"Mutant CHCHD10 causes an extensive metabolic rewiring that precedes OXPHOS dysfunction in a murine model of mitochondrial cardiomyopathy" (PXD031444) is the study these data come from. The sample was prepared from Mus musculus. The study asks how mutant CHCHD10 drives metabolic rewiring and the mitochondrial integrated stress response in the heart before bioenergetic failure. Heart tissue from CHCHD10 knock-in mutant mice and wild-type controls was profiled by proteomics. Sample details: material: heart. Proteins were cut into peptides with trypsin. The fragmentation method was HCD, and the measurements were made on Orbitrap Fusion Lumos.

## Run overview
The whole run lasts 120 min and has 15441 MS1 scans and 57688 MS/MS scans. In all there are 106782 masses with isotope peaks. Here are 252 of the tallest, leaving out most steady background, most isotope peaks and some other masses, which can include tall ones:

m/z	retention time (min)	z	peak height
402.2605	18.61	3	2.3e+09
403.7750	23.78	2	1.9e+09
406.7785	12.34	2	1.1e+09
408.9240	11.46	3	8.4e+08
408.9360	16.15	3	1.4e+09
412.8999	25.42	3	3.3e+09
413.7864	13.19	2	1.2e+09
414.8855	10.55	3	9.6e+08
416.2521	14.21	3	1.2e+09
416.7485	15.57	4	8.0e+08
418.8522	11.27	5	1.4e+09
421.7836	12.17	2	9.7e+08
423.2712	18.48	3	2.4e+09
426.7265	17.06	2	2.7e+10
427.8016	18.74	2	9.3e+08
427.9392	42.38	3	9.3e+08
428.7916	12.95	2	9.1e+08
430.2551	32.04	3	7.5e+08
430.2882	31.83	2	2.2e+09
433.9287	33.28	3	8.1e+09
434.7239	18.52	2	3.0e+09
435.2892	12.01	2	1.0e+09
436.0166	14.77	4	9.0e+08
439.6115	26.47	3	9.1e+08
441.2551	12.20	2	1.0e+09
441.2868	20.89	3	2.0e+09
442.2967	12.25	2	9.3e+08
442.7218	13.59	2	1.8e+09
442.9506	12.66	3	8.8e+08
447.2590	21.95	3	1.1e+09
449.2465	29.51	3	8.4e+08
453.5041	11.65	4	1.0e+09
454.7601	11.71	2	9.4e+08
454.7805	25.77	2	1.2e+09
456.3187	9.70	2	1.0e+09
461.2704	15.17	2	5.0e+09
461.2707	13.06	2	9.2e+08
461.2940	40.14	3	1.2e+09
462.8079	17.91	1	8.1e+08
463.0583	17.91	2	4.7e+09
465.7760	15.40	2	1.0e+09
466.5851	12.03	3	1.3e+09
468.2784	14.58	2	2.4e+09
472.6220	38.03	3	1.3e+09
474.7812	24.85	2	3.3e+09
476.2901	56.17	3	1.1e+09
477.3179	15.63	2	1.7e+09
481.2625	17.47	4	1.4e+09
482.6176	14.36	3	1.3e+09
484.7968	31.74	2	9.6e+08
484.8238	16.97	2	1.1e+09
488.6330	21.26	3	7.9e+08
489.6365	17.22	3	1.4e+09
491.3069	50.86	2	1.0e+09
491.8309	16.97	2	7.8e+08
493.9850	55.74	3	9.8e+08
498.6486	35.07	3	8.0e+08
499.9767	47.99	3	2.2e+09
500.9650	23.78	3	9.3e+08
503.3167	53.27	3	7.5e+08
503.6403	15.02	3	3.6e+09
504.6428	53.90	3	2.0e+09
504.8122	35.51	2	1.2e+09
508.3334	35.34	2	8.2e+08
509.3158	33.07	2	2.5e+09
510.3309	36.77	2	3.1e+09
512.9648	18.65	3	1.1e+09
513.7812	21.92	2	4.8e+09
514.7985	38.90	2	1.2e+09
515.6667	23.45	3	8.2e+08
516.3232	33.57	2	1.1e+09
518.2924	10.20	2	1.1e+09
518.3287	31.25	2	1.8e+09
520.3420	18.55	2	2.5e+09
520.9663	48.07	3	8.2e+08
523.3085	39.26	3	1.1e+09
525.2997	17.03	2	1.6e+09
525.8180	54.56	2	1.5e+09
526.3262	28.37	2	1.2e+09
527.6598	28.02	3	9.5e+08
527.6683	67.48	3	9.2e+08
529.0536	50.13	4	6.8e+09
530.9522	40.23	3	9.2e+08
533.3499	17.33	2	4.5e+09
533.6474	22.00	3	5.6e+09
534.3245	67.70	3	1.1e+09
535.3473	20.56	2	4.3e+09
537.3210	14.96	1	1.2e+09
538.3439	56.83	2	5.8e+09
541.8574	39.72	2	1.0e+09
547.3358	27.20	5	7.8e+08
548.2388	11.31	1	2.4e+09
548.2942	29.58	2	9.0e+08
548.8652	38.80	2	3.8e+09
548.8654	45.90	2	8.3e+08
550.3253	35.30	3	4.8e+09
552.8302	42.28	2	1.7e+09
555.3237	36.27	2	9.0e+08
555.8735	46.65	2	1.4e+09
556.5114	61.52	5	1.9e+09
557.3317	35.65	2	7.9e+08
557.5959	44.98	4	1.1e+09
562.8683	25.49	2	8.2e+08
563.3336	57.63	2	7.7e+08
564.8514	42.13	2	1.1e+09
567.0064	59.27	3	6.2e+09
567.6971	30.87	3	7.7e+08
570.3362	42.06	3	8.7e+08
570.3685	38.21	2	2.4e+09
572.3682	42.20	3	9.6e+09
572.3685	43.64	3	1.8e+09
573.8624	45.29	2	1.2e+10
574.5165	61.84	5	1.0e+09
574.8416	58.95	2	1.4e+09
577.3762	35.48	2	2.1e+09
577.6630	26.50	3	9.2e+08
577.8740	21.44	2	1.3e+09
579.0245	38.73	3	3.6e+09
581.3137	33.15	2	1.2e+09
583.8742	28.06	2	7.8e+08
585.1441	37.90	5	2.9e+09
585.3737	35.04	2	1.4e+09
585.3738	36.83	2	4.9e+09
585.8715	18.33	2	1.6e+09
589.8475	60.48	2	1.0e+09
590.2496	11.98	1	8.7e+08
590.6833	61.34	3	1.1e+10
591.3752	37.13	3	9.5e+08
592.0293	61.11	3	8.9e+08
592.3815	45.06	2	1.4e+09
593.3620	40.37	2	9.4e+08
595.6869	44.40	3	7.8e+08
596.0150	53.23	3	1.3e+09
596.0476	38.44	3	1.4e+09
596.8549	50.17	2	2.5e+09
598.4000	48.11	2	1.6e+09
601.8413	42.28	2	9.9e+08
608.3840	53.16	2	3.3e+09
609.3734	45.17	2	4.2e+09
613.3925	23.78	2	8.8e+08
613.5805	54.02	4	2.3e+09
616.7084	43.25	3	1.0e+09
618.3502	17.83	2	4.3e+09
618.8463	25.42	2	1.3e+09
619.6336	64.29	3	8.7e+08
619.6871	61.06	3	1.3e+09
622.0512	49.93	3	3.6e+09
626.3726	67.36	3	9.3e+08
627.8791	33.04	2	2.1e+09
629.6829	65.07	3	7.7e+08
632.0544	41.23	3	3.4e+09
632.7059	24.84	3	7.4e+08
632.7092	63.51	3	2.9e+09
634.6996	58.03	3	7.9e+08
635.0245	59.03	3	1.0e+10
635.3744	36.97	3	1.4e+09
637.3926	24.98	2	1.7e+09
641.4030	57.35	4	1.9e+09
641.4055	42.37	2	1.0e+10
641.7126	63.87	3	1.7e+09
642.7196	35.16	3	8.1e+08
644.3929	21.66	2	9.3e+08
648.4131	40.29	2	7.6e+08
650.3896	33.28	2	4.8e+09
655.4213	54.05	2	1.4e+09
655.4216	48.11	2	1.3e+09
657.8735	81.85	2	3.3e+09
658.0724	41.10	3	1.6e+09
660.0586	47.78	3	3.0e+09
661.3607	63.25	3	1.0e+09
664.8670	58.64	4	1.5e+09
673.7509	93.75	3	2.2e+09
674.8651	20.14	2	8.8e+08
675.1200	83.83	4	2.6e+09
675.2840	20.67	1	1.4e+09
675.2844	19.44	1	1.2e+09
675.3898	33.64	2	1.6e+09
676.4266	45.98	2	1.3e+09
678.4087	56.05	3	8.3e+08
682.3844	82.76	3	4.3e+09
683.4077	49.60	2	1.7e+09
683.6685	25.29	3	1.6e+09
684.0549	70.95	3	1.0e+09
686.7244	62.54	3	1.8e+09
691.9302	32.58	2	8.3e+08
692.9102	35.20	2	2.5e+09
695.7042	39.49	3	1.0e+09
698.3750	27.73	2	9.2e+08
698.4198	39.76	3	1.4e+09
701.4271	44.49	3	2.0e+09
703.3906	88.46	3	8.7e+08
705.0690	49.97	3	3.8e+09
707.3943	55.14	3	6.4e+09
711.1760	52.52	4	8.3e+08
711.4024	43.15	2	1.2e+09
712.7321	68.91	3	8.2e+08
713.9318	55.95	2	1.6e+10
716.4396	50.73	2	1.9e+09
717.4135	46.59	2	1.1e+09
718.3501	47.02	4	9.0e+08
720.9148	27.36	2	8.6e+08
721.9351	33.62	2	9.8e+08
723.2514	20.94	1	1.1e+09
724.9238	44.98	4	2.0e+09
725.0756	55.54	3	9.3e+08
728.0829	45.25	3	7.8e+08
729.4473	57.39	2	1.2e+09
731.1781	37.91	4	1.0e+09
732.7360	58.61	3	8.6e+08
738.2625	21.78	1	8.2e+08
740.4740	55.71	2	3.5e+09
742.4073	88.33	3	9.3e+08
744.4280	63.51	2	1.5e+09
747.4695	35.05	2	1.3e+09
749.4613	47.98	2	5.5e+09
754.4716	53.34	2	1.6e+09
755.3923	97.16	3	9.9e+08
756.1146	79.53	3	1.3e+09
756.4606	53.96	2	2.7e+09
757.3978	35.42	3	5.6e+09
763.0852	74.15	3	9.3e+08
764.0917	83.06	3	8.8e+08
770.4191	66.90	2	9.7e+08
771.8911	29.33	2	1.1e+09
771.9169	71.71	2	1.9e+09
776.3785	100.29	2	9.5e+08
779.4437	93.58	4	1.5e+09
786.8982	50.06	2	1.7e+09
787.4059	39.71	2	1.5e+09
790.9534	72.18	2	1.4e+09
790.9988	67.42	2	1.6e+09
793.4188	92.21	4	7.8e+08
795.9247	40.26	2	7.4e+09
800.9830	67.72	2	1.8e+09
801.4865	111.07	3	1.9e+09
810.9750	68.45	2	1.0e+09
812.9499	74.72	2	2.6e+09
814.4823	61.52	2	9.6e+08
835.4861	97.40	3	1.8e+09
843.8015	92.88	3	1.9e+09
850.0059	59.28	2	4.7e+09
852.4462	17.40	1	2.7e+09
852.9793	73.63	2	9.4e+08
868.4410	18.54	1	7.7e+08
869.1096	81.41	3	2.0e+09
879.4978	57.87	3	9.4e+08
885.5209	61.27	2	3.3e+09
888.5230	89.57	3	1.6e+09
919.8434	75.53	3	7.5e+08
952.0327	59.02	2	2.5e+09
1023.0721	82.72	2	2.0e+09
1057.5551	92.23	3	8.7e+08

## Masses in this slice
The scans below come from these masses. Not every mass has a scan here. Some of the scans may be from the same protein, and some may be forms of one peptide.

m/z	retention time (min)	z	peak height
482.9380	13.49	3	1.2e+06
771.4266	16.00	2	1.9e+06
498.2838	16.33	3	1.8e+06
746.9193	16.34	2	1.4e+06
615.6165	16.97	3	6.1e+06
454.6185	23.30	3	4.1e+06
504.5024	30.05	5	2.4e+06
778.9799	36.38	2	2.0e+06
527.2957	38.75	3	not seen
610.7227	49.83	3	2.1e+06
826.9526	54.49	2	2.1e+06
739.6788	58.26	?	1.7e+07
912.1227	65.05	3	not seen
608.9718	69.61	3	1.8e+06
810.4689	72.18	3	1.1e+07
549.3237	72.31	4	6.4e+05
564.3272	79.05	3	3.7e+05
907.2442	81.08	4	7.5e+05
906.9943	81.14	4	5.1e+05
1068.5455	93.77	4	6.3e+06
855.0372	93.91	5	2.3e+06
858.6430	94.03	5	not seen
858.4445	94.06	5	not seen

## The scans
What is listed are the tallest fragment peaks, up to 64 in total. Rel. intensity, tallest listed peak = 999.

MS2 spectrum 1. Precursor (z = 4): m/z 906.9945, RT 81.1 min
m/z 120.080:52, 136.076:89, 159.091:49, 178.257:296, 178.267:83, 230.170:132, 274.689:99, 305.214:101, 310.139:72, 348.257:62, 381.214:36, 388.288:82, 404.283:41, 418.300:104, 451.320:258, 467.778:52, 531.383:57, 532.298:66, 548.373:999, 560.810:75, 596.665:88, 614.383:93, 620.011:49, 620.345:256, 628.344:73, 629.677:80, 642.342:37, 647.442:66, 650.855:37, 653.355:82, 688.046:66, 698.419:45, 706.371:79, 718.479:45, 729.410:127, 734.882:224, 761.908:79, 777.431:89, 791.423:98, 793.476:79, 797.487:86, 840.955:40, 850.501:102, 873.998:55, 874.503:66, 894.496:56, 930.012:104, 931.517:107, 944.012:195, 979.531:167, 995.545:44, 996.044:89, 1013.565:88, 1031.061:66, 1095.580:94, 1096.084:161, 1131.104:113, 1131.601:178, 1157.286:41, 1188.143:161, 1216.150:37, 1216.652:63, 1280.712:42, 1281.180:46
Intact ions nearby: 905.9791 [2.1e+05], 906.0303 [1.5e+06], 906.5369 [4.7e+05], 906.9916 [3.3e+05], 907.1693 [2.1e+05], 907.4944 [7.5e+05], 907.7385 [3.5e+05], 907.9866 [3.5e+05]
Candidate: [TMTpro]-LLFDGYATEK[TMTpro]DQAEALGQTSC[Carbamidomethyl]AVPK[TMTpro]
Reliability: firm
Fragment ions: 548.373 y2 | 451.320 y1 | 1131.601 b15++ isotope | 1096.084 b14++ isotope | 1131.104 b15++ | 931.517 b11++ | 418.300 b1 | 850.501 b5 | 305.214 cleaved tag | 274.689 y2++ | 1095.580 b14++ | 136.076 imm. Y | 996.044 b12++ isotope | 1013.565 b6 | 793.476 b4 | 1031.061 b13++ | 647.442 y3 | 874.503 b10++ isotope | 1216.652 b17++ isotope | 531.383 b2 | 873.998 b10++ | 120.080 imm. F | 718.479 y4 | 995.545 b12++ | 1216.150 b17++

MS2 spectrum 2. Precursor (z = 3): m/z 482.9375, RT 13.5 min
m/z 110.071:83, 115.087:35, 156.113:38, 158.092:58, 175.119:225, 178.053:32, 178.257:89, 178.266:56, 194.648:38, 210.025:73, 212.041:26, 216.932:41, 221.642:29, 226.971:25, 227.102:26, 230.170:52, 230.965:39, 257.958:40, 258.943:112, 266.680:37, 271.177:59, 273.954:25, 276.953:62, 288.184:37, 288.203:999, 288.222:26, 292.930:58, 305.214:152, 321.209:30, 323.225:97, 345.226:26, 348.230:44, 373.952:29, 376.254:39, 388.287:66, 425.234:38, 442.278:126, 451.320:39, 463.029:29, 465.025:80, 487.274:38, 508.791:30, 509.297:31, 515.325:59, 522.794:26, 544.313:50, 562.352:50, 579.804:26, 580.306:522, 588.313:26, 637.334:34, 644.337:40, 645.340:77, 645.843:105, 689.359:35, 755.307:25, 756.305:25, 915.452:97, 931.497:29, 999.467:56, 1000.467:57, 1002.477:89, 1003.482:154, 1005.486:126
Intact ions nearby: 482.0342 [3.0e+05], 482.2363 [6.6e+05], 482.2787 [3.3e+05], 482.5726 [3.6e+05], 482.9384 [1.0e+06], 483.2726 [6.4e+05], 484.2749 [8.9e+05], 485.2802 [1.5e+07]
Candidate: [TMTpro]-ARPETNADLR
Reliability: firm
Fragment ions: 288.203 y2 | 580.306 b8++ | 175.119 y1 | 305.214 cleaved tag | 915.452 y8 | 515.325 b2-NH3 | 271.177 y2-NH3 | 158.092 y1-NH3 | 376.254 b1 | 487.274 b6++ | 266.680 b2++ | 689.359 y6 | 522.794 b7++ | 588.313 y5 | 227.102 internal-PE

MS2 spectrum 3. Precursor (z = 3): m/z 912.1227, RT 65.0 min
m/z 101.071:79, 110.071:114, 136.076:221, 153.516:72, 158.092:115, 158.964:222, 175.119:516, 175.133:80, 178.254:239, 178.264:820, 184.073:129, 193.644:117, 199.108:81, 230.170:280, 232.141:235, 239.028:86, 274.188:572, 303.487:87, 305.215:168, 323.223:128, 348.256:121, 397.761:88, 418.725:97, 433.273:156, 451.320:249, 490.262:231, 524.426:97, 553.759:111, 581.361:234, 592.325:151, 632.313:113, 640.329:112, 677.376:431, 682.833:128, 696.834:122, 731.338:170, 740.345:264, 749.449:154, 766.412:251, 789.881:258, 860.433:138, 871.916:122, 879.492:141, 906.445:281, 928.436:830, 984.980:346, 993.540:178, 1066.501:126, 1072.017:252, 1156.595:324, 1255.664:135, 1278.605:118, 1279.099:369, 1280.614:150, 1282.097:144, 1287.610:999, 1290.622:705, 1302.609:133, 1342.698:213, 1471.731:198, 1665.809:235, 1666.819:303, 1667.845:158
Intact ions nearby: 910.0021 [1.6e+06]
Candidate: [TMTpro]-SAEREEQEESVYNLYISEVR
Reliability: firm
Fragment ions: 928.436 b13++ | 274.188 y2 | 175.119 y1 | 984.980 b14++ | 1156.595 y9 | 906.445 precursor-NH3+++ | 740.345 b10++ | 789.881 b11++ | 1072.017 y17++ | 766.412 y6 | 490.262 y4 | 136.076 imm. Y | 1342.698 y11 | 1471.731 y12 | 993.540 y8 | 731.338 b10-H2O++ | 305.215 cleaved tag | 592.325 b3 | 1280.614 b19++ | 879.492 y7 | 860.433 b5-NH3 | 1255.664 y10 | 1066.501 b15++ | 696.834 b9++ | 158.092 y1-NH3 | 632.313 b8++ | 101.071 imm. Q

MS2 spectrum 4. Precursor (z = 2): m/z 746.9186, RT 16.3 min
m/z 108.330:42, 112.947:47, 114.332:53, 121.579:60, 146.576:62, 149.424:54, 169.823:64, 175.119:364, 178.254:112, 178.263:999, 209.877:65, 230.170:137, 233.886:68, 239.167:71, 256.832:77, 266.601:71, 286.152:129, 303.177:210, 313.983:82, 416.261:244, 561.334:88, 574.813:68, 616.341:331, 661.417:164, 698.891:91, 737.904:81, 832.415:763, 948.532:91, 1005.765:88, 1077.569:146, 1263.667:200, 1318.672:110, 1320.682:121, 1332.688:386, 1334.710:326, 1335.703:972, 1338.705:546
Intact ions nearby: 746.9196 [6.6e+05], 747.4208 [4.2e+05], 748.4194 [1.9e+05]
Candidate: LK[TMTpro]DSEAELQR
Reliability: firm
Fragment ions: 832.415 y7 | 175.119 y1 | 616.341 y5 | 416.261 y3 | 303.177 y2 | 661.417 b3 | 1077.569 b7 | 286.152 y2-NH3 | 948.532 b6 | 737.904 precursor-H2O++

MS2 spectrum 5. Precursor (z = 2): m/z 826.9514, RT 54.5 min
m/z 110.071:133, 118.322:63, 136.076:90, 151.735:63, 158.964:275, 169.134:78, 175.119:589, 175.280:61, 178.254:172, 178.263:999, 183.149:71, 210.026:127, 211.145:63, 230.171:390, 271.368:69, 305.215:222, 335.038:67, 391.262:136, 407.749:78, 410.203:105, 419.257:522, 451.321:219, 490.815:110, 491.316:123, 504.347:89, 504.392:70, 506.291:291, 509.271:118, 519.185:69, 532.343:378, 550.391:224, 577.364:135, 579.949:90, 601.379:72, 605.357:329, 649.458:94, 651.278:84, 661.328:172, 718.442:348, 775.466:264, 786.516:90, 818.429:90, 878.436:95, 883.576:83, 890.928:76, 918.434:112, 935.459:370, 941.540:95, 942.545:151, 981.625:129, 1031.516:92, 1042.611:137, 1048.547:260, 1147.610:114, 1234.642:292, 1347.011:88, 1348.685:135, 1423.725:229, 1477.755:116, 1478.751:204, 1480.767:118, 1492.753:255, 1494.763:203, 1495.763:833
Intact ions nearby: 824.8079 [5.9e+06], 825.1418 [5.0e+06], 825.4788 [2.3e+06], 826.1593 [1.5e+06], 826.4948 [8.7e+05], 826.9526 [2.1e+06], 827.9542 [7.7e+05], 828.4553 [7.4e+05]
Candidate: [TMTpro]-NSVLGPLYSQDR
Reliability: firm
Fragment ions: 175.119 y1 | 419.257 b1 | 935.459 y8 | 718.442 b4 | 605.357 b3 | 1234.642 y11 | 506.291 b2 | 775.466 b5 | 1048.547 y9 | 305.215 cleaved tag | 391.262 a1 | 577.364 a3 | 1147.610 y10 | 918.434 y8-NH3 | 878.436 y7 | 1031.516 y9-NH3 | 818.429 precursor-NH3++ | 136.076 imm. Y | 651.278 y5-NH3

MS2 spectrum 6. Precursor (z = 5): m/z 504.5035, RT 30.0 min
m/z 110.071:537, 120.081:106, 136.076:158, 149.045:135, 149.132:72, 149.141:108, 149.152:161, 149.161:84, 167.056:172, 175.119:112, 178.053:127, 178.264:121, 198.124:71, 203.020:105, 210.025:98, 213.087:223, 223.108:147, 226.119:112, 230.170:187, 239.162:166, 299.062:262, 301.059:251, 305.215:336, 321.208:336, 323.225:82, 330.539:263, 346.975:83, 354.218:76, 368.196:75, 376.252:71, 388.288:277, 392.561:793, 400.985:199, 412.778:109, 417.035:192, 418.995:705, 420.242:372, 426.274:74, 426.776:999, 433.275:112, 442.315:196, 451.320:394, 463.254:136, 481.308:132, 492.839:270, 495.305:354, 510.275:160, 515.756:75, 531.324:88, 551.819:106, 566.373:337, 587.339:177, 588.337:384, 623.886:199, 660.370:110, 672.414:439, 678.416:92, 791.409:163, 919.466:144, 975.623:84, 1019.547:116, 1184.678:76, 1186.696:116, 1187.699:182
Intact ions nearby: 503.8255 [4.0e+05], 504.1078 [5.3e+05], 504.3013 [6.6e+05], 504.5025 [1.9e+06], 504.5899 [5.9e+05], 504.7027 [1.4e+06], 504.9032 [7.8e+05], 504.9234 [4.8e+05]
Candidate: [TMTpro]-DK[TMTpro]HADPDFTK[TMTpro]K[TMTpro]
Reliability: firm
Fragment ions: 426.776 b2++ | 392.561 b5+++ | 110.071 imm. H | 672.414 y6++ | 451.320 y1 | 588.337 b5++ | 420.242 b1 | 495.305 b3++ | 566.373 y4++ | 305.215 cleaved tag | 492.839 y3++ | 330.539 b3+++ | 213.087 internal-DP | 623.886 y5++ | 442.315 y2++ | 463.254 b7+++ | 120.081 imm. F | 354.218 b4+++

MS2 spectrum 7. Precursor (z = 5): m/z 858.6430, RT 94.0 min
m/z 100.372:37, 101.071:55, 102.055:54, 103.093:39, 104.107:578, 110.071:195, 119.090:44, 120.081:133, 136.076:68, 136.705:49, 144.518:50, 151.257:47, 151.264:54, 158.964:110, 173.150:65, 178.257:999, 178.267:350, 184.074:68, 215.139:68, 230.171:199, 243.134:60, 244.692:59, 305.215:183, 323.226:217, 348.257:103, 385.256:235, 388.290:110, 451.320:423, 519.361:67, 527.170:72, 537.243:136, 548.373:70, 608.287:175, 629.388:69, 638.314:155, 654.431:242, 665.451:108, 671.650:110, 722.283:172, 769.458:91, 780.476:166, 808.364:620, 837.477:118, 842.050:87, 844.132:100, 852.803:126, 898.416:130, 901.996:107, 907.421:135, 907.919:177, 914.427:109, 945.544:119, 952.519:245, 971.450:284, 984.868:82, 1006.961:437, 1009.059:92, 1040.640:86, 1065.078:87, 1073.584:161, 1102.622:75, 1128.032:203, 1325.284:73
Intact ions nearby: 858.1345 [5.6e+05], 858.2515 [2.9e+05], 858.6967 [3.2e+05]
Candidate: [TMTpro]-SMDFEEAERSEP[Oxidation]TQALELTEDDIK[TMTpro]EDGIVPLR selected as M+2
Reliability: good
Fragment ions: 808.364 b11++ | 952.519 y14++ | 654.431 y6 | 385.256 y3 | 305.215 cleaved tag | 1073.584 y16++ | 638.314 b3 | 120.081 imm. F | 837.477 y12++ | 914.427 b5 | 901.996 y13++ | 1009.059 y15++ | 769.458 y7 | 1065.078 y16-NH3++ | 101.071 imm. Q | 102.055 imm. E

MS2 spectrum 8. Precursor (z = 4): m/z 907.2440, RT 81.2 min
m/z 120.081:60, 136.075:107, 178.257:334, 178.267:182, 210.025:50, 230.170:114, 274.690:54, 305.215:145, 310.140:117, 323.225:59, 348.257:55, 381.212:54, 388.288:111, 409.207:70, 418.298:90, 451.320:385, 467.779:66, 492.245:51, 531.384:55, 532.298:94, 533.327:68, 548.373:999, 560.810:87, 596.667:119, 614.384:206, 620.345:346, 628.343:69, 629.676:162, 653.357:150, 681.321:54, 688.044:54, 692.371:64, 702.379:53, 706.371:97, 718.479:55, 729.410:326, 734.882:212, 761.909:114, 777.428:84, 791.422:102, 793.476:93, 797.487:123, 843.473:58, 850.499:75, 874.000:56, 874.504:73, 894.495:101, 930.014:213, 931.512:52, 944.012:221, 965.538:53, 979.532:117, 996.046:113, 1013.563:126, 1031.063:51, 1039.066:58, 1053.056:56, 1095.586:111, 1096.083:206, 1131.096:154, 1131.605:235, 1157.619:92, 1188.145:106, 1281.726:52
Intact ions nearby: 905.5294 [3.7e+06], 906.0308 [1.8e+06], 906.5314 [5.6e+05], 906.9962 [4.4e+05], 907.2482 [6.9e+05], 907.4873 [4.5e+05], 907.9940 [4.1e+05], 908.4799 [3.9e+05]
Candidate: [TMTpro]-LLFDGYATEK[TMTpro]DQAEALGQTSC[Carbamidomethyl]AVPK[TMTpro] selected as M+1
Reliability: firm
Fragment ions: 548.373 y2 | 451.320 y1 | 1131.605 b15++ isotope | 1096.083 b14++ isotope | 1131.096 b15++ | 305.215 cleaved tag | 1013.563 b6 | 1095.586 b14++ | 136.075 imm. Y | 793.476 b4 | 418.298 b1 | 850.499 b5 | 874.504 b10++ isotope | 120.081 imm. F | 874.000 b10++ | 718.479 y4 | 531.384 b2 | 274.690 y2++ | 965.538 y6 | 931.512 b11++ | 1031.063 b13++

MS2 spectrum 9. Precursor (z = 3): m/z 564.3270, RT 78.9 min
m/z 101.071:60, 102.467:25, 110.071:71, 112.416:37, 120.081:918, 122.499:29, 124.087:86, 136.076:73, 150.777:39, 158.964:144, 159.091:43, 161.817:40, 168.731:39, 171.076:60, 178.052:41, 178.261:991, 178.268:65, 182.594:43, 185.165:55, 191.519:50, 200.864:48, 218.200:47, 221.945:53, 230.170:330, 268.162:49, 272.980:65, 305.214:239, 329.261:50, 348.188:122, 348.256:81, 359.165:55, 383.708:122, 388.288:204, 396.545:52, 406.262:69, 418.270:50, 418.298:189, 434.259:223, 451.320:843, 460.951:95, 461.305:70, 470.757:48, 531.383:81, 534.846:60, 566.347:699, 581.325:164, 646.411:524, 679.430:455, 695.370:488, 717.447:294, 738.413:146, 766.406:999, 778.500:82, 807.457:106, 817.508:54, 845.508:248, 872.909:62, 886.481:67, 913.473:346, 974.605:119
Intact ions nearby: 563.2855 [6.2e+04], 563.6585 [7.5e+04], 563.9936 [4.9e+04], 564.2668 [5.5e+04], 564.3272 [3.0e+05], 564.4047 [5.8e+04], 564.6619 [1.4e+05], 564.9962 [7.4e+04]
Candidate: [TMTpro]-EFNAFVLDK[TMTpro]
Reliability: firm
Fragment ions: 766.406 b4 | 120.081 imm. F | 451.320 y1 | 566.347 y2 | 695.370 b3 | 679.430 y3 | 913.473 b5 | 305.214 cleaved tag | 434.259 b1 | 581.325 b2 | 738.413 a4 | 778.500 y4 | 406.262 a1

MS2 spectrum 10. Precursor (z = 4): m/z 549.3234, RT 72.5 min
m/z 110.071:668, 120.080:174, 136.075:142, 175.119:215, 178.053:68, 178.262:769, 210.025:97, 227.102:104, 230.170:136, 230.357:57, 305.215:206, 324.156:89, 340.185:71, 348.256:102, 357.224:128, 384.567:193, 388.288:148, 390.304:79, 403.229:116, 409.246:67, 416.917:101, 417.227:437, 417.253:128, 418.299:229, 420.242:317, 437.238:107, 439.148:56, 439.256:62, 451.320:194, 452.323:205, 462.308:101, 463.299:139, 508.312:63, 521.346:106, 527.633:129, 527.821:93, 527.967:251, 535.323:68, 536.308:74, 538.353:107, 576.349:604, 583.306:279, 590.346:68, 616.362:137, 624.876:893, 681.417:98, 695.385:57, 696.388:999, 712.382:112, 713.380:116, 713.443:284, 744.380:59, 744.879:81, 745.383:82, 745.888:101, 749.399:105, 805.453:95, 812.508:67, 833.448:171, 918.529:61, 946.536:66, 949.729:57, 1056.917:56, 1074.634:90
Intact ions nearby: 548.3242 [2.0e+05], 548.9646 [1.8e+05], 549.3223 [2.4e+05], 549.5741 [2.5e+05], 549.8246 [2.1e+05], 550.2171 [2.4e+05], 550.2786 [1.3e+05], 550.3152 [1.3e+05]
Candidate: [TMTpro]-DYLHLPPEIVPATLRR
Reliability: firm
Fragment ions: 696.388 b3 | 624.876 y11++ | 110.071 imm. H | 576.349 y10++ | 417.227 b4++ | 420.242 b1 | 713.443 y6 | 583.306 b2 | 175.119 y1 | 305.215 cleaved tag | 384.567 y10+++ | 833.448 b4 | 136.075 imm. Y | 463.299 y8++ | 616.362 y11-NH3++ | 357.224 y6++ | 417.253 y11+++ isotope | 437.238 internal-LPPE | 227.102 internal-PE | 416.917 y11+++ | 681.417 y12++ | 805.453 a4 | 527.821 y9++ | 324.156 internal-PPE | 536.308 internal-PPEIV | 340.185 internal-PEI | 812.508 y7 | 946.536 b5 | 439.256 internal-PEIV

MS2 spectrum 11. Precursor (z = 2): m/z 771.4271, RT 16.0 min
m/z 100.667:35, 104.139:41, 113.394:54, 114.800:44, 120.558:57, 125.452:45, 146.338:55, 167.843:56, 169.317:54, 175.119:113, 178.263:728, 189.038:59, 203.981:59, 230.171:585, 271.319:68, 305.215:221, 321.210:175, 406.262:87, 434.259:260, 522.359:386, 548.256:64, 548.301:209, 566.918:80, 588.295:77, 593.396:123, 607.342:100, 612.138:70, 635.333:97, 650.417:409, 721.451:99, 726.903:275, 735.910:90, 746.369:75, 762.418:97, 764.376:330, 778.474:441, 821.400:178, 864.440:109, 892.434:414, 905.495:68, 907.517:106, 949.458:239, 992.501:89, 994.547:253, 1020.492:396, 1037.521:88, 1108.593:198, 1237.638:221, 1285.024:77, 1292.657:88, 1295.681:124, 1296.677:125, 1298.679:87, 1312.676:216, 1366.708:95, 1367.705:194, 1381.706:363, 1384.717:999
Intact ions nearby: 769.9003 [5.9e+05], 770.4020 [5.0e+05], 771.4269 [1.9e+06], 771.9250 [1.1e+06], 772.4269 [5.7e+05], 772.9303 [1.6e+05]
Candidate: [TMTpro]-ENSEGAGAK[TMTpro]A
Reliability: firm
Fragment ions: 778.474 y6 | 892.434 b6 | 650.417 y4 | 1020.492 b8 | 522.359 y2 | 764.376 b4 | 726.903 b9++ | 434.259 b1 | 994.547 y8 | 949.458 b7 | 305.215 cleaved tag | 548.301 b2 | 1108.593 y9 | 821.400 b5 | 593.396 y3 | 864.440 a6 | 907.517 y7 | 607.342 a3 | 721.451 y5 | 635.333 b3 | 762.418 precursor-H2O++ | 992.501 a8 | 406.262 a1 | 746.369 b4-H2O

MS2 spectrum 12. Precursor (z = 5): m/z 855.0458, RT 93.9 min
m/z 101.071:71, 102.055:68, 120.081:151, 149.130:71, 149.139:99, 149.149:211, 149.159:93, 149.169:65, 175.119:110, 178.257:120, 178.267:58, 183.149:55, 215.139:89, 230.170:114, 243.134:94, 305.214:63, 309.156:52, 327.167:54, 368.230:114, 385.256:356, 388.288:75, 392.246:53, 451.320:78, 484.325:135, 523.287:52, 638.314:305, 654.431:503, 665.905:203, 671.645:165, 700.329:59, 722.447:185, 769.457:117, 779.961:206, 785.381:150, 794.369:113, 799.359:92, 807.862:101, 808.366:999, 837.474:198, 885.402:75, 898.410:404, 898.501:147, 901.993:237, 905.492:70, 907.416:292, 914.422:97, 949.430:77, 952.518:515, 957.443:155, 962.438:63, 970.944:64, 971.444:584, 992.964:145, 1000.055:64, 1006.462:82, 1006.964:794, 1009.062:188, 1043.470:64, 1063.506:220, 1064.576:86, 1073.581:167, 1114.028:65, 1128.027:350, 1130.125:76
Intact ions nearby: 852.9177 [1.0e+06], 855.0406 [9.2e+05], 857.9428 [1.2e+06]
Candidate: [TMTpro]-SMDFEEAERSEPTQALELTEDDIK[TMTpro]EDGIVPLR
Reliability: good
Fragment ions: 808.366 b11++ | 1006.964 b15++ | 971.444 b14++ | 952.518 y14++ | 654.431 y6 | 898.410 b13-H2O++ | 385.256 y3 | 1128.027 b17++ | 638.314 b3 | 907.416 b13++ | 901.993 y13++ | 1063.506 b16++ | 779.961 y11++ | 665.905 y9++ | 837.474 y12++ | 1009.062 y15++ | 722.447 y10++ | 1073.581 y16++ | 120.081 imm. F | 785.381 b4 | 898.501 y8 | 484.325 y4 | 769.457 y7 | 368.230 y3-NH3 | 175.119 y1 | 914.422 b5 | 243.134 internal-LE | 799.359 b11-H2O++ | 215.139 internal-LT | 1064.576 y16-H2O++ | 1130.125 y17++ | 101.071 imm. Q | 102.055 imm. E | 1043.470 b6 | 1000.055 y15-H2O++ | 305.214 cleaved tag | 962.438 b14-H2O++ | 700.329 b9++ | 327.167 internal-PTQ | 392.246 b1 | 309.156 internal-PTQ-H2O | 523.287 b2

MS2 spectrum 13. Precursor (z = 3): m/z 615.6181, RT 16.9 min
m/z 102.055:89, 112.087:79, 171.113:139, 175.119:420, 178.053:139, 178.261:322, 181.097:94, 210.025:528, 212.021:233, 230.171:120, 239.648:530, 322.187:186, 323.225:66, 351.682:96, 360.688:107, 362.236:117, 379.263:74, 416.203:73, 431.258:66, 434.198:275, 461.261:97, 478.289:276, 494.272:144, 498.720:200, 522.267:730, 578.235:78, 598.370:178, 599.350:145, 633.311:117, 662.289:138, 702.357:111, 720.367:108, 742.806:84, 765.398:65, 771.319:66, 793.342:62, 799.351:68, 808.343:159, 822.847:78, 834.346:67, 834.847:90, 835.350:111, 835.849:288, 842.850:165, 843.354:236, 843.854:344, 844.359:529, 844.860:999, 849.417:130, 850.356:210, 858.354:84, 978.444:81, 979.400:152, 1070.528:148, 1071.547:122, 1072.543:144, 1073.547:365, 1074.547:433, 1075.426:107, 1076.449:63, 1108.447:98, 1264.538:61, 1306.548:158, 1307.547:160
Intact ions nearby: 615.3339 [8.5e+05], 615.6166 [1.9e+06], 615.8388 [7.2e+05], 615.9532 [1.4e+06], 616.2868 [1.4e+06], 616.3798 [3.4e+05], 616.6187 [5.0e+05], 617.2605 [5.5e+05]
Candidate: [TMTpro]-GC[Carbamidomethyl]PTEEGC[Carbamidomethyl]GDRFR
Reliability: firm
Fragment ions: 522.267 b2 | 239.648 y3++ | 175.119 y1 | 478.289 y3 | 434.198 y7++ | 850.356 y7-NH3 | 498.720 y8++ | 322.187 y2 | 1307.547 y11-NH3 isotope | 1306.548 y11-NH3 | 979.400 y8-NH3 | 494.272 a2 | 662.289 y11++ | 849.417 b5 | 362.236 b1 | 633.311 y5-NH3 | 702.357 b4-H2O | 720.367 b4 | 1108.447 y9-NH3 | 461.261 y3-NH3 | 102.055 imm. E | 978.444 b6 | 112.087 imm. R-NH3 | 793.342 y6-NH3

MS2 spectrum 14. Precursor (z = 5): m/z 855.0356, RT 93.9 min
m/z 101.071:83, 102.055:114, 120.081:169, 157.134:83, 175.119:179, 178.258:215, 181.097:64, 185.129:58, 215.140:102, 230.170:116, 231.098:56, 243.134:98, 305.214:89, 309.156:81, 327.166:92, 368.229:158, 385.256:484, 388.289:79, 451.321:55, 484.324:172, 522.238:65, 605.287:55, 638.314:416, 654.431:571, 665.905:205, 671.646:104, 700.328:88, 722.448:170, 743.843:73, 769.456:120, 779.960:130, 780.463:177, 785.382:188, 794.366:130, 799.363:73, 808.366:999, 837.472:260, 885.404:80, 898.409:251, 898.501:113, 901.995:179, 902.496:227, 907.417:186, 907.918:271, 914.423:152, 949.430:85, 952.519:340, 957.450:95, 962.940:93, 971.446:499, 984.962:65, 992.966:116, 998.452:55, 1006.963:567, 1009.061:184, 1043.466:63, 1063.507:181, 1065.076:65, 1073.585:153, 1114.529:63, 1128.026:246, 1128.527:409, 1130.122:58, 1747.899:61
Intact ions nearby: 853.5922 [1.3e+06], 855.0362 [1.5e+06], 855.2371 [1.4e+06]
The same precursor as scan 12 and at about the same time. Shared peaks include scan 12's y10++, y11++, y12++, y13++, y14++, y15++, y16++ and y17++.
Candidate: [TMTpro]-SMDFEEAERSEPTQALELTEDDIK[TMTpro]EDGIVPLR
Reliability: firm
Fragment ions: 808.366 b11++ | 654.431 y6 | 1006.963 b15++ | 971.446 b14++ | 385.256 y3 | 638.314 b3 | 1128.527 b17++ isotope | 952.519 y14++ | 907.918 b13++ isotope | 837.472 y12++ | 898.409 b13-H2O++ | 1128.026 b17++ | 902.496 y13++ isotope | 665.905 y9++ | 785.382 b4 | 907.417 b13++ | 1009.061 y15++ | 1063.507 b16++ | 901.995 y13++ | 175.119 y1 | 780.463 y11++ isotope | 484.324 y4 | 722.448 y10++ | 120.081 imm. F | 368.229 y3-NH3 | 1073.585 y16++ | 914.423 b5 | 779.960 y11++ | 769.456 y7 | 102.055 imm. E | 898.501 y8 | 215.140 internal-LT | 243.134 internal-LE | 962.940 b14-NH3++ | 327.166 internal-PTQ | 305.214 cleaved tag | 700.328 b9++ | 101.071 imm. Q | 157.134 internal-AL-CO | 309.156 internal-PTQ-H2O | 743.843 b10++ | 799.363 b11-H2O++ | 1065.076 y16-NH3++ | 1043.466 b6 | 1130.122 y17++ | 185.129 internal-AL | 231.098 internal-TE | 998.452 b15-NH3++

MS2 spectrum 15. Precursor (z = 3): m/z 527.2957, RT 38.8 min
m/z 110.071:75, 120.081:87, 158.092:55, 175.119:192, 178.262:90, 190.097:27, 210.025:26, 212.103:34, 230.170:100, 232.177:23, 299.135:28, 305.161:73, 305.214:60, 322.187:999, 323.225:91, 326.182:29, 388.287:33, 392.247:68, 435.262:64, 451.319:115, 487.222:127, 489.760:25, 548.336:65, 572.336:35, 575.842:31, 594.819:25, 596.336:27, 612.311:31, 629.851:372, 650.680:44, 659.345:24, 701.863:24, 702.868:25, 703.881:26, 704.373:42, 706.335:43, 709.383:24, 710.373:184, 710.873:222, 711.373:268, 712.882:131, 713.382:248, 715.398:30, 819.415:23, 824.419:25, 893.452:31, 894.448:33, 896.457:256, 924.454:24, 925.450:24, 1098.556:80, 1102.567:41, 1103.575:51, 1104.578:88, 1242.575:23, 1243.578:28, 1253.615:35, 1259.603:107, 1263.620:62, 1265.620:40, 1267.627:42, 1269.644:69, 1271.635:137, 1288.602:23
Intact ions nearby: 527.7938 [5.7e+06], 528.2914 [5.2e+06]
Candidate: [TMTpro]-SFGDK[TMTpro]DFR
Reliability: firm
Fragment ions: 322.187 y2 | 629.851 b6++ | 175.119 y1 | 120.081 imm. F | 305.161 y2-NH3 | 392.247 b1 | 548.336 internal-DK[TMTpro] | 435.262 y4++ | 305.214 cleaved tag | 158.092 y1-NH3 | 572.336 b5++ | 596.336 b3 | 594.819 y7++

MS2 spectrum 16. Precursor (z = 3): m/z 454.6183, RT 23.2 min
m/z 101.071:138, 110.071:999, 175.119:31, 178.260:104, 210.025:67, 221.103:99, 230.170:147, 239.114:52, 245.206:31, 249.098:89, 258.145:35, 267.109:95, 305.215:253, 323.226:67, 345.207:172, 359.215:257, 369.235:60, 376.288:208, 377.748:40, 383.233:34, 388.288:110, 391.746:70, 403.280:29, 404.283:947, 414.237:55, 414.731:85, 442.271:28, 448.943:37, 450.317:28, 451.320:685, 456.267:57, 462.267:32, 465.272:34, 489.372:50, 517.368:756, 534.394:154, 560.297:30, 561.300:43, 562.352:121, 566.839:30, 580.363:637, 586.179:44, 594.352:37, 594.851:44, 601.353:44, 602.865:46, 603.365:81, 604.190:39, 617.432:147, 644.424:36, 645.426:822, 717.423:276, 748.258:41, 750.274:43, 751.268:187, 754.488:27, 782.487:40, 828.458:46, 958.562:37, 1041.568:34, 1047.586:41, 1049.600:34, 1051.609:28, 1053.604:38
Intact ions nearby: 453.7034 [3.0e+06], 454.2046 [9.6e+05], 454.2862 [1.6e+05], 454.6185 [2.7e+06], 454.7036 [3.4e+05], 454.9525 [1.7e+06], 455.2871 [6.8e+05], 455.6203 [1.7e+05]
Candidate: [TMTpro]-LVAGHEK[TMTpro]
Reliability: fair
Alternatives: [TMTpro]-VLAGHEK[TMTpro] (speculative)
These differ by one swap of neighbours.
Fragment ions (first sequence): 110.071 imm. H | 645.426 b4 | 517.368 b2 | 451.320 y1 | 580.363 y2 | 717.423 y3 | 359.215 y3++ | 305.215 cleaved tag | 617.432 a4 | 562.352 y2-H2O | 267.109 internal-HE | 249.098 internal-HE-H2O | 414.731 y5-NH3++ | 391.746 b5++ | 456.267 b6++ | 414.237 y5-H2O++ | 239.114 internal-HE-CO | 489.372 a2 | 828.458 y5-NH3 | 782.487 b5 | 448.943 precursor-NH3+++ | 754.488 a5

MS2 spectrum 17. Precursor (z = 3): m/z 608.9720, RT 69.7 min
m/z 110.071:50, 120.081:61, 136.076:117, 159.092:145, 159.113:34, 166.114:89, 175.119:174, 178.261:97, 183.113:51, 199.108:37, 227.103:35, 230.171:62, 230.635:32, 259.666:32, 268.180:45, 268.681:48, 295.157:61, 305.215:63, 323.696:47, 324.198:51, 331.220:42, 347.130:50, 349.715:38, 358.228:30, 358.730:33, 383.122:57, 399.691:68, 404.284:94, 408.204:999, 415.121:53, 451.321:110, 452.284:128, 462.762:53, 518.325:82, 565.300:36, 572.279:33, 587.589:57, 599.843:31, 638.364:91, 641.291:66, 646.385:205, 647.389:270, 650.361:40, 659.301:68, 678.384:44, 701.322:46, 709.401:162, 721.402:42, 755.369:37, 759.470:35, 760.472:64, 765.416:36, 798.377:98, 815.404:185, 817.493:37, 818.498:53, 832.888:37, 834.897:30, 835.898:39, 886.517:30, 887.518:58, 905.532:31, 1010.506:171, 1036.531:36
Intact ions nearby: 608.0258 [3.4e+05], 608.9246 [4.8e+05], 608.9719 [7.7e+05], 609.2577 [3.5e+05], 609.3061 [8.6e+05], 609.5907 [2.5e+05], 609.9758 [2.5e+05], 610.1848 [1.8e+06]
Candidate: [TMTpro]-FWAWDPEEERR
Reliability: firm
Fragment ions: 408.204 y6++ | 815.404 y6 | 175.119 y1 | 1010.506 b5 | 709.401 b3 | 159.092 imm. W | 452.284 b1 | 798.377 y6-NH3 | 638.364 b2 | 166.114 y2++ | 399.691 y6-NH3++ | 641.291 internal-PEEER | 305.215 cleaved tag | 120.081 imm. F | 295.157 y4++ | 701.322 y5-NH3 | 331.220 y2 | 199.108 internal-PE-CO | 227.103 internal-PE | 572.279 y4-NH3 | 230.635 y3++

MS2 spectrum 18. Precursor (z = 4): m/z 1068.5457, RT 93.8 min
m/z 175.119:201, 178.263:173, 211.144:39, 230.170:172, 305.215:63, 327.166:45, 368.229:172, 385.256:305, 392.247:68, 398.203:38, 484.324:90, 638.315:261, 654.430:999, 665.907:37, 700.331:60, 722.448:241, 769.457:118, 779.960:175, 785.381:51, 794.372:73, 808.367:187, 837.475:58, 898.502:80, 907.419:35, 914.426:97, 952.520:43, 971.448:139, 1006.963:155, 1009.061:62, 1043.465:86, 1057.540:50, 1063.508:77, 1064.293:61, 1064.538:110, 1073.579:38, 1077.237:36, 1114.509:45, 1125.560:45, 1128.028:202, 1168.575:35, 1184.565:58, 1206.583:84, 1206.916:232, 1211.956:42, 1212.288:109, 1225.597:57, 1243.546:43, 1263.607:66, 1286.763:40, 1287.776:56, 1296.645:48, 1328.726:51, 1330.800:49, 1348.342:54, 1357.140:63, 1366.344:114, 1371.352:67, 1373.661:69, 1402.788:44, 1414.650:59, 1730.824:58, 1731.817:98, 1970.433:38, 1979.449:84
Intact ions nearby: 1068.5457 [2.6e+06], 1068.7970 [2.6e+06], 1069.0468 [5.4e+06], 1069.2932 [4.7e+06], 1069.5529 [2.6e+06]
Same neutral mass as scan 14, in a different charge state and at about the same time. Recurring here: scan 14's y8, y9++, y10++, y11++, y12++, y14++, y15++ and y16++.
Candidate: [TMTpro]-SMDFEEAERSEPTQALELTEDDIK[TMTpro]EDGIVPLR
Reliability: firm
Fragment ions: 654.430 y6 | 385.256 y3 | 638.315 b3 | 722.448 y10++ | 1206.916 b26+++ isotope | 1128.028 b17++ | 175.119 y1 | 808.367 b11++ | 779.960 y11++ | 368.229 y3-NH3 | 1006.963 b15++ | 971.448 b14++ | 769.457 y7 | 1366.344 b31+++ | 1064.538 precursor-NH3++++ isotope | 1212.288 y29+++ isotope | 914.426 b5 | 484.324 y4 | 1043.465 b6 | 1206.583 b26+++ | 898.502 y8 | 1063.508 b16++ | 392.247 b1 | 305.215 cleaved tag | 1357.140 b21++ | 1009.061 y15++ | 1064.293 precursor-NH3++++ | 700.331 b9++ | 1414.650 b22++ | 1184.565 b18++ | 837.475 y12++ | 1225.597 b27+++ | 785.381 b4 | 1328.726 y21++ | 1330.800 y9 | 327.166 internal-PTQ | 1114.509 b7 | 952.520 y14++ | 1243.546 b8 | 1211.956 y29+++ | 211.144 internal-PL | 1073.579 y16++ | 398.203 internal-PTQA | 665.907 y9++ | 907.419 b13++

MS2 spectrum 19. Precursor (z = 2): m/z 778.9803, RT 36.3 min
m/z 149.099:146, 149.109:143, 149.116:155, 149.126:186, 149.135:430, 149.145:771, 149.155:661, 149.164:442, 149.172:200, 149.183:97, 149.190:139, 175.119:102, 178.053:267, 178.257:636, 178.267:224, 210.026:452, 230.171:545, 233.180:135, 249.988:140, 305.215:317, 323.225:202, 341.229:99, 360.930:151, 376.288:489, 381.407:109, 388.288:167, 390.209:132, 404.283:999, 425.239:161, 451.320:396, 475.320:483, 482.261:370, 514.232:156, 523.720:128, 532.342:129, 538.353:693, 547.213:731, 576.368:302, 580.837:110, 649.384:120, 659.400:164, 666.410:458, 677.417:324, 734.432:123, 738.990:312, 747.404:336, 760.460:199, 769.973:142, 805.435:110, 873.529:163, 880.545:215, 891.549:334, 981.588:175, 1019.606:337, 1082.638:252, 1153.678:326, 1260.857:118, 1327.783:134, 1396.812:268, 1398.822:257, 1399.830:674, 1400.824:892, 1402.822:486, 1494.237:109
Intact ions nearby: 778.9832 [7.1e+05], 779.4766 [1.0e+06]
Candidate: [TMTpro]-VATTTIQSK[TMTpro]
Reliability: firm
Fragment ions: 404.283 b1 | 538.353 y2 | 376.288 a1 | 475.320 b2 | 666.410 y3 | 451.320 y1 | 1019.606 b7 | 891.549 b6 | 1153.678 y8 | 677.417 b4 | 305.215 cleaved tag | 576.368 b3 | 1082.638 y7 | 880.545 y5 | 760.460 b5-H2O | 981.588 y6 | 659.400 b4-H2O | 873.529 b6-H2O | 769.973 precursor-H2O++ | 649.384 y3-NH3

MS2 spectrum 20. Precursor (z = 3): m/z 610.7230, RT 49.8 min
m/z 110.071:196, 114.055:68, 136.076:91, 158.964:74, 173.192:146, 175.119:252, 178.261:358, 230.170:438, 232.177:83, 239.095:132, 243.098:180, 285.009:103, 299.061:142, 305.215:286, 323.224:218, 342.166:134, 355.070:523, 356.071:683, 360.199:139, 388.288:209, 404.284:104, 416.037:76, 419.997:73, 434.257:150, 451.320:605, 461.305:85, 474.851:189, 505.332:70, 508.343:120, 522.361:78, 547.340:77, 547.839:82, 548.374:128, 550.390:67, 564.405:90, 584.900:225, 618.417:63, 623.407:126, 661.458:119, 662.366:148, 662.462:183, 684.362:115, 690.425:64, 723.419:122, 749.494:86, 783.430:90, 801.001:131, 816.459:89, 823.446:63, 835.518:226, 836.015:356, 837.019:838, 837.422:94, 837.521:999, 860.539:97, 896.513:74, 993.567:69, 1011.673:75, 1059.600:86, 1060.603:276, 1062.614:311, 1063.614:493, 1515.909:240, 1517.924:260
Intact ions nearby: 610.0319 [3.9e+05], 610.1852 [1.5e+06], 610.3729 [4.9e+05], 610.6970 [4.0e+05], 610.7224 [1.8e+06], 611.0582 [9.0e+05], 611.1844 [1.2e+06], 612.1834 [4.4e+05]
Candidate: [TMTpro]-ELDK[TMTpro]ITAK[TMTpro]
Reliability: good
Fragment ions: 451.320 y1 | 305.215 cleaved tag | 584.900 y5++ | 434.257 b1 | 662.366 b3 | 623.407 y3 | 547.839 b4++ | 522.361 y2 | 547.340 b2 | 505.332 y2-NH3 | 690.425 b7++

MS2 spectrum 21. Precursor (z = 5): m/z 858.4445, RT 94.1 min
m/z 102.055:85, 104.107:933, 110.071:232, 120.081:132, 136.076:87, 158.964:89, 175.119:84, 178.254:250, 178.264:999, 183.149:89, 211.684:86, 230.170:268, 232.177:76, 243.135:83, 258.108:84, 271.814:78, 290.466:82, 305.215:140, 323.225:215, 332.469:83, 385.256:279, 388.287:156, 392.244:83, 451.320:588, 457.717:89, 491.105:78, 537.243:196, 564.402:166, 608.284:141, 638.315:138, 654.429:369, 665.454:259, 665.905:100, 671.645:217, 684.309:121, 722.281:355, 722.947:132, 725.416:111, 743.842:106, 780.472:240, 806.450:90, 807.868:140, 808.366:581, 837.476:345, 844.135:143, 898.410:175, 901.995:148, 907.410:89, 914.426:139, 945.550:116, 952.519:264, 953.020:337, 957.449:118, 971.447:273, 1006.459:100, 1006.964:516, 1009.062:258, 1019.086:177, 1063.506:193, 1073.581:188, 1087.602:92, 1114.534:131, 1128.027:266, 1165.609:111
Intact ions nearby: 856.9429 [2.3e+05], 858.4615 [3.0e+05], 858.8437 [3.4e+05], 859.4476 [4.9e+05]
Candidate: [TMTpro]-SMDFEEAERSEP[Oxidation]TQALELTEDDIK[TMTpro]EDGIVPLR selected as M+1
Reliability: good
Fragment ions: 808.366 b11++ | 654.429 y6 | 837.476 y12++ | 953.020 y14++ isotope | 385.256 y3 | 952.519 y14++ | 1009.062 y15++ | 1073.581 y16++ | 901.995 y13++ | 305.215 cleaved tag | 914.426 b5 | 638.315 b3 | 120.081 imm. F | 743.842 b10++ | 665.905 y9++ | 102.055 imm. E | 175.119 y1 | 392.244 b1

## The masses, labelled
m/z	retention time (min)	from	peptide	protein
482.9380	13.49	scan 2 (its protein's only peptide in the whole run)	[TMTpro]-ARPETNADLR	Nectin2 (rests on one peptide)
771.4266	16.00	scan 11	[TMTpro]-ENSEGAGAK[TMTpro]A	Pfdn2
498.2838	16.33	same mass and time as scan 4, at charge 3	LK[TMTpro]DSEAELQR	Septin7
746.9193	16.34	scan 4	LK[TMTpro]DSEAELQR	Septin7
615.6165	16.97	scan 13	[TMTpro]-GC[Carbamidomethyl]PTEEGC[Carbamidomethyl]GDRFR	C7
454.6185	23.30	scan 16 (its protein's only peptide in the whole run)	[TMTpro]-LVAGHEK[TMTpro] (uncertain)	Fzd8, if the peptide is right (rests on one peptide)
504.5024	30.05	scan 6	[TMTpro]-DK[TMTpro]HADPDFTK[TMTpro]K[TMTpro]	Itih2
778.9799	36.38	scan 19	[TMTpro]-VATTTIQSK[TMTpro]	Itih2
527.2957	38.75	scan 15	[TMTpro]-SFGDK[TMTpro]DFR	Limch1
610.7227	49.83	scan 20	[TMTpro]-ELDK[TMTpro]ITAK[TMTpro]	Pwp2
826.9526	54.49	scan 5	[TMTpro]-NSVLGPLYSQDR	Setd3
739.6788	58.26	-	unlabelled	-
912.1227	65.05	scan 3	[TMTpro]-SAEREEQEESVYNLYISEVR	Dst
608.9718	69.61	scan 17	[TMTpro]-FWAWDPEEERR	Limch1
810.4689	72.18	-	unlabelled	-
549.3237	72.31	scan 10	[TMTpro]-DYLHLPPEIVPATLRR	Rps10
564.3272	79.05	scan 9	[TMTpro]-EFNAFVLDK[TMTpro]	Pwp2
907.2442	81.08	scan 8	[TMTpro]-LLFDGYATEK[TMTpro]DQAEALGQTSC[Carbamidomethyl]AVPK[TMTpro] selected as M+1	Dst
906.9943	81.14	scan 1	[TMTpro]-LLFDGYATEK[TMTpro]DQAEALGQTSC[Carbamidomethyl]AVPK[TMTpro]	Dst
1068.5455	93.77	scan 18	[TMTpro]-SMDFEEAERSEPTQALELTEDDIK[TMTpro]EDGIVPLR	Txnl1
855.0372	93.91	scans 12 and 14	[TMTpro]-SMDFEEAERSEPTQALELTEDDIK[TMTpro]EDGIVPLR	Txnl1
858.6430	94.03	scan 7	[TMTpro]-SMDFEEAERSEP[Oxidation]TQALELTEDDIK[TMTpro]EDGIVPLR selected as M+2	Txnl1
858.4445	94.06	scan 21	[TMTpro]-SMDFEEAERSEP[Oxidation]TQALELTEDDIK[TMTpro]EDGIVPLR selected as M+1	Txnl1

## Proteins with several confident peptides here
- Scans 1, 3 and 8: 2 peptides of Dystonin (Dst, Q91ZU6). These scans cover residues 1053-1072 and 3211-3235 of its 7393 residues.
- Scans 6 and 19: 2 peptides of Inter-alpha-trypsin inhibitor heavy chain H2 (Itih2, Q61703). These scans cover residues 85-93 and 572-582 of its 946 residues.
- Scans 9 and 20: 2 peptides of Periodic tryptophan protein 2 homolog (Pwp2, Q8BU03). These scans cover residues 130-138 and 593-600 of its 919 residues.
- Scans 15 and 17: 2 peptides of LIM and calponin homology domains-containing protein 1 (Limch1, Q3UH68). These scans cover residues 38-45 and 765-775 of its 1057 residues.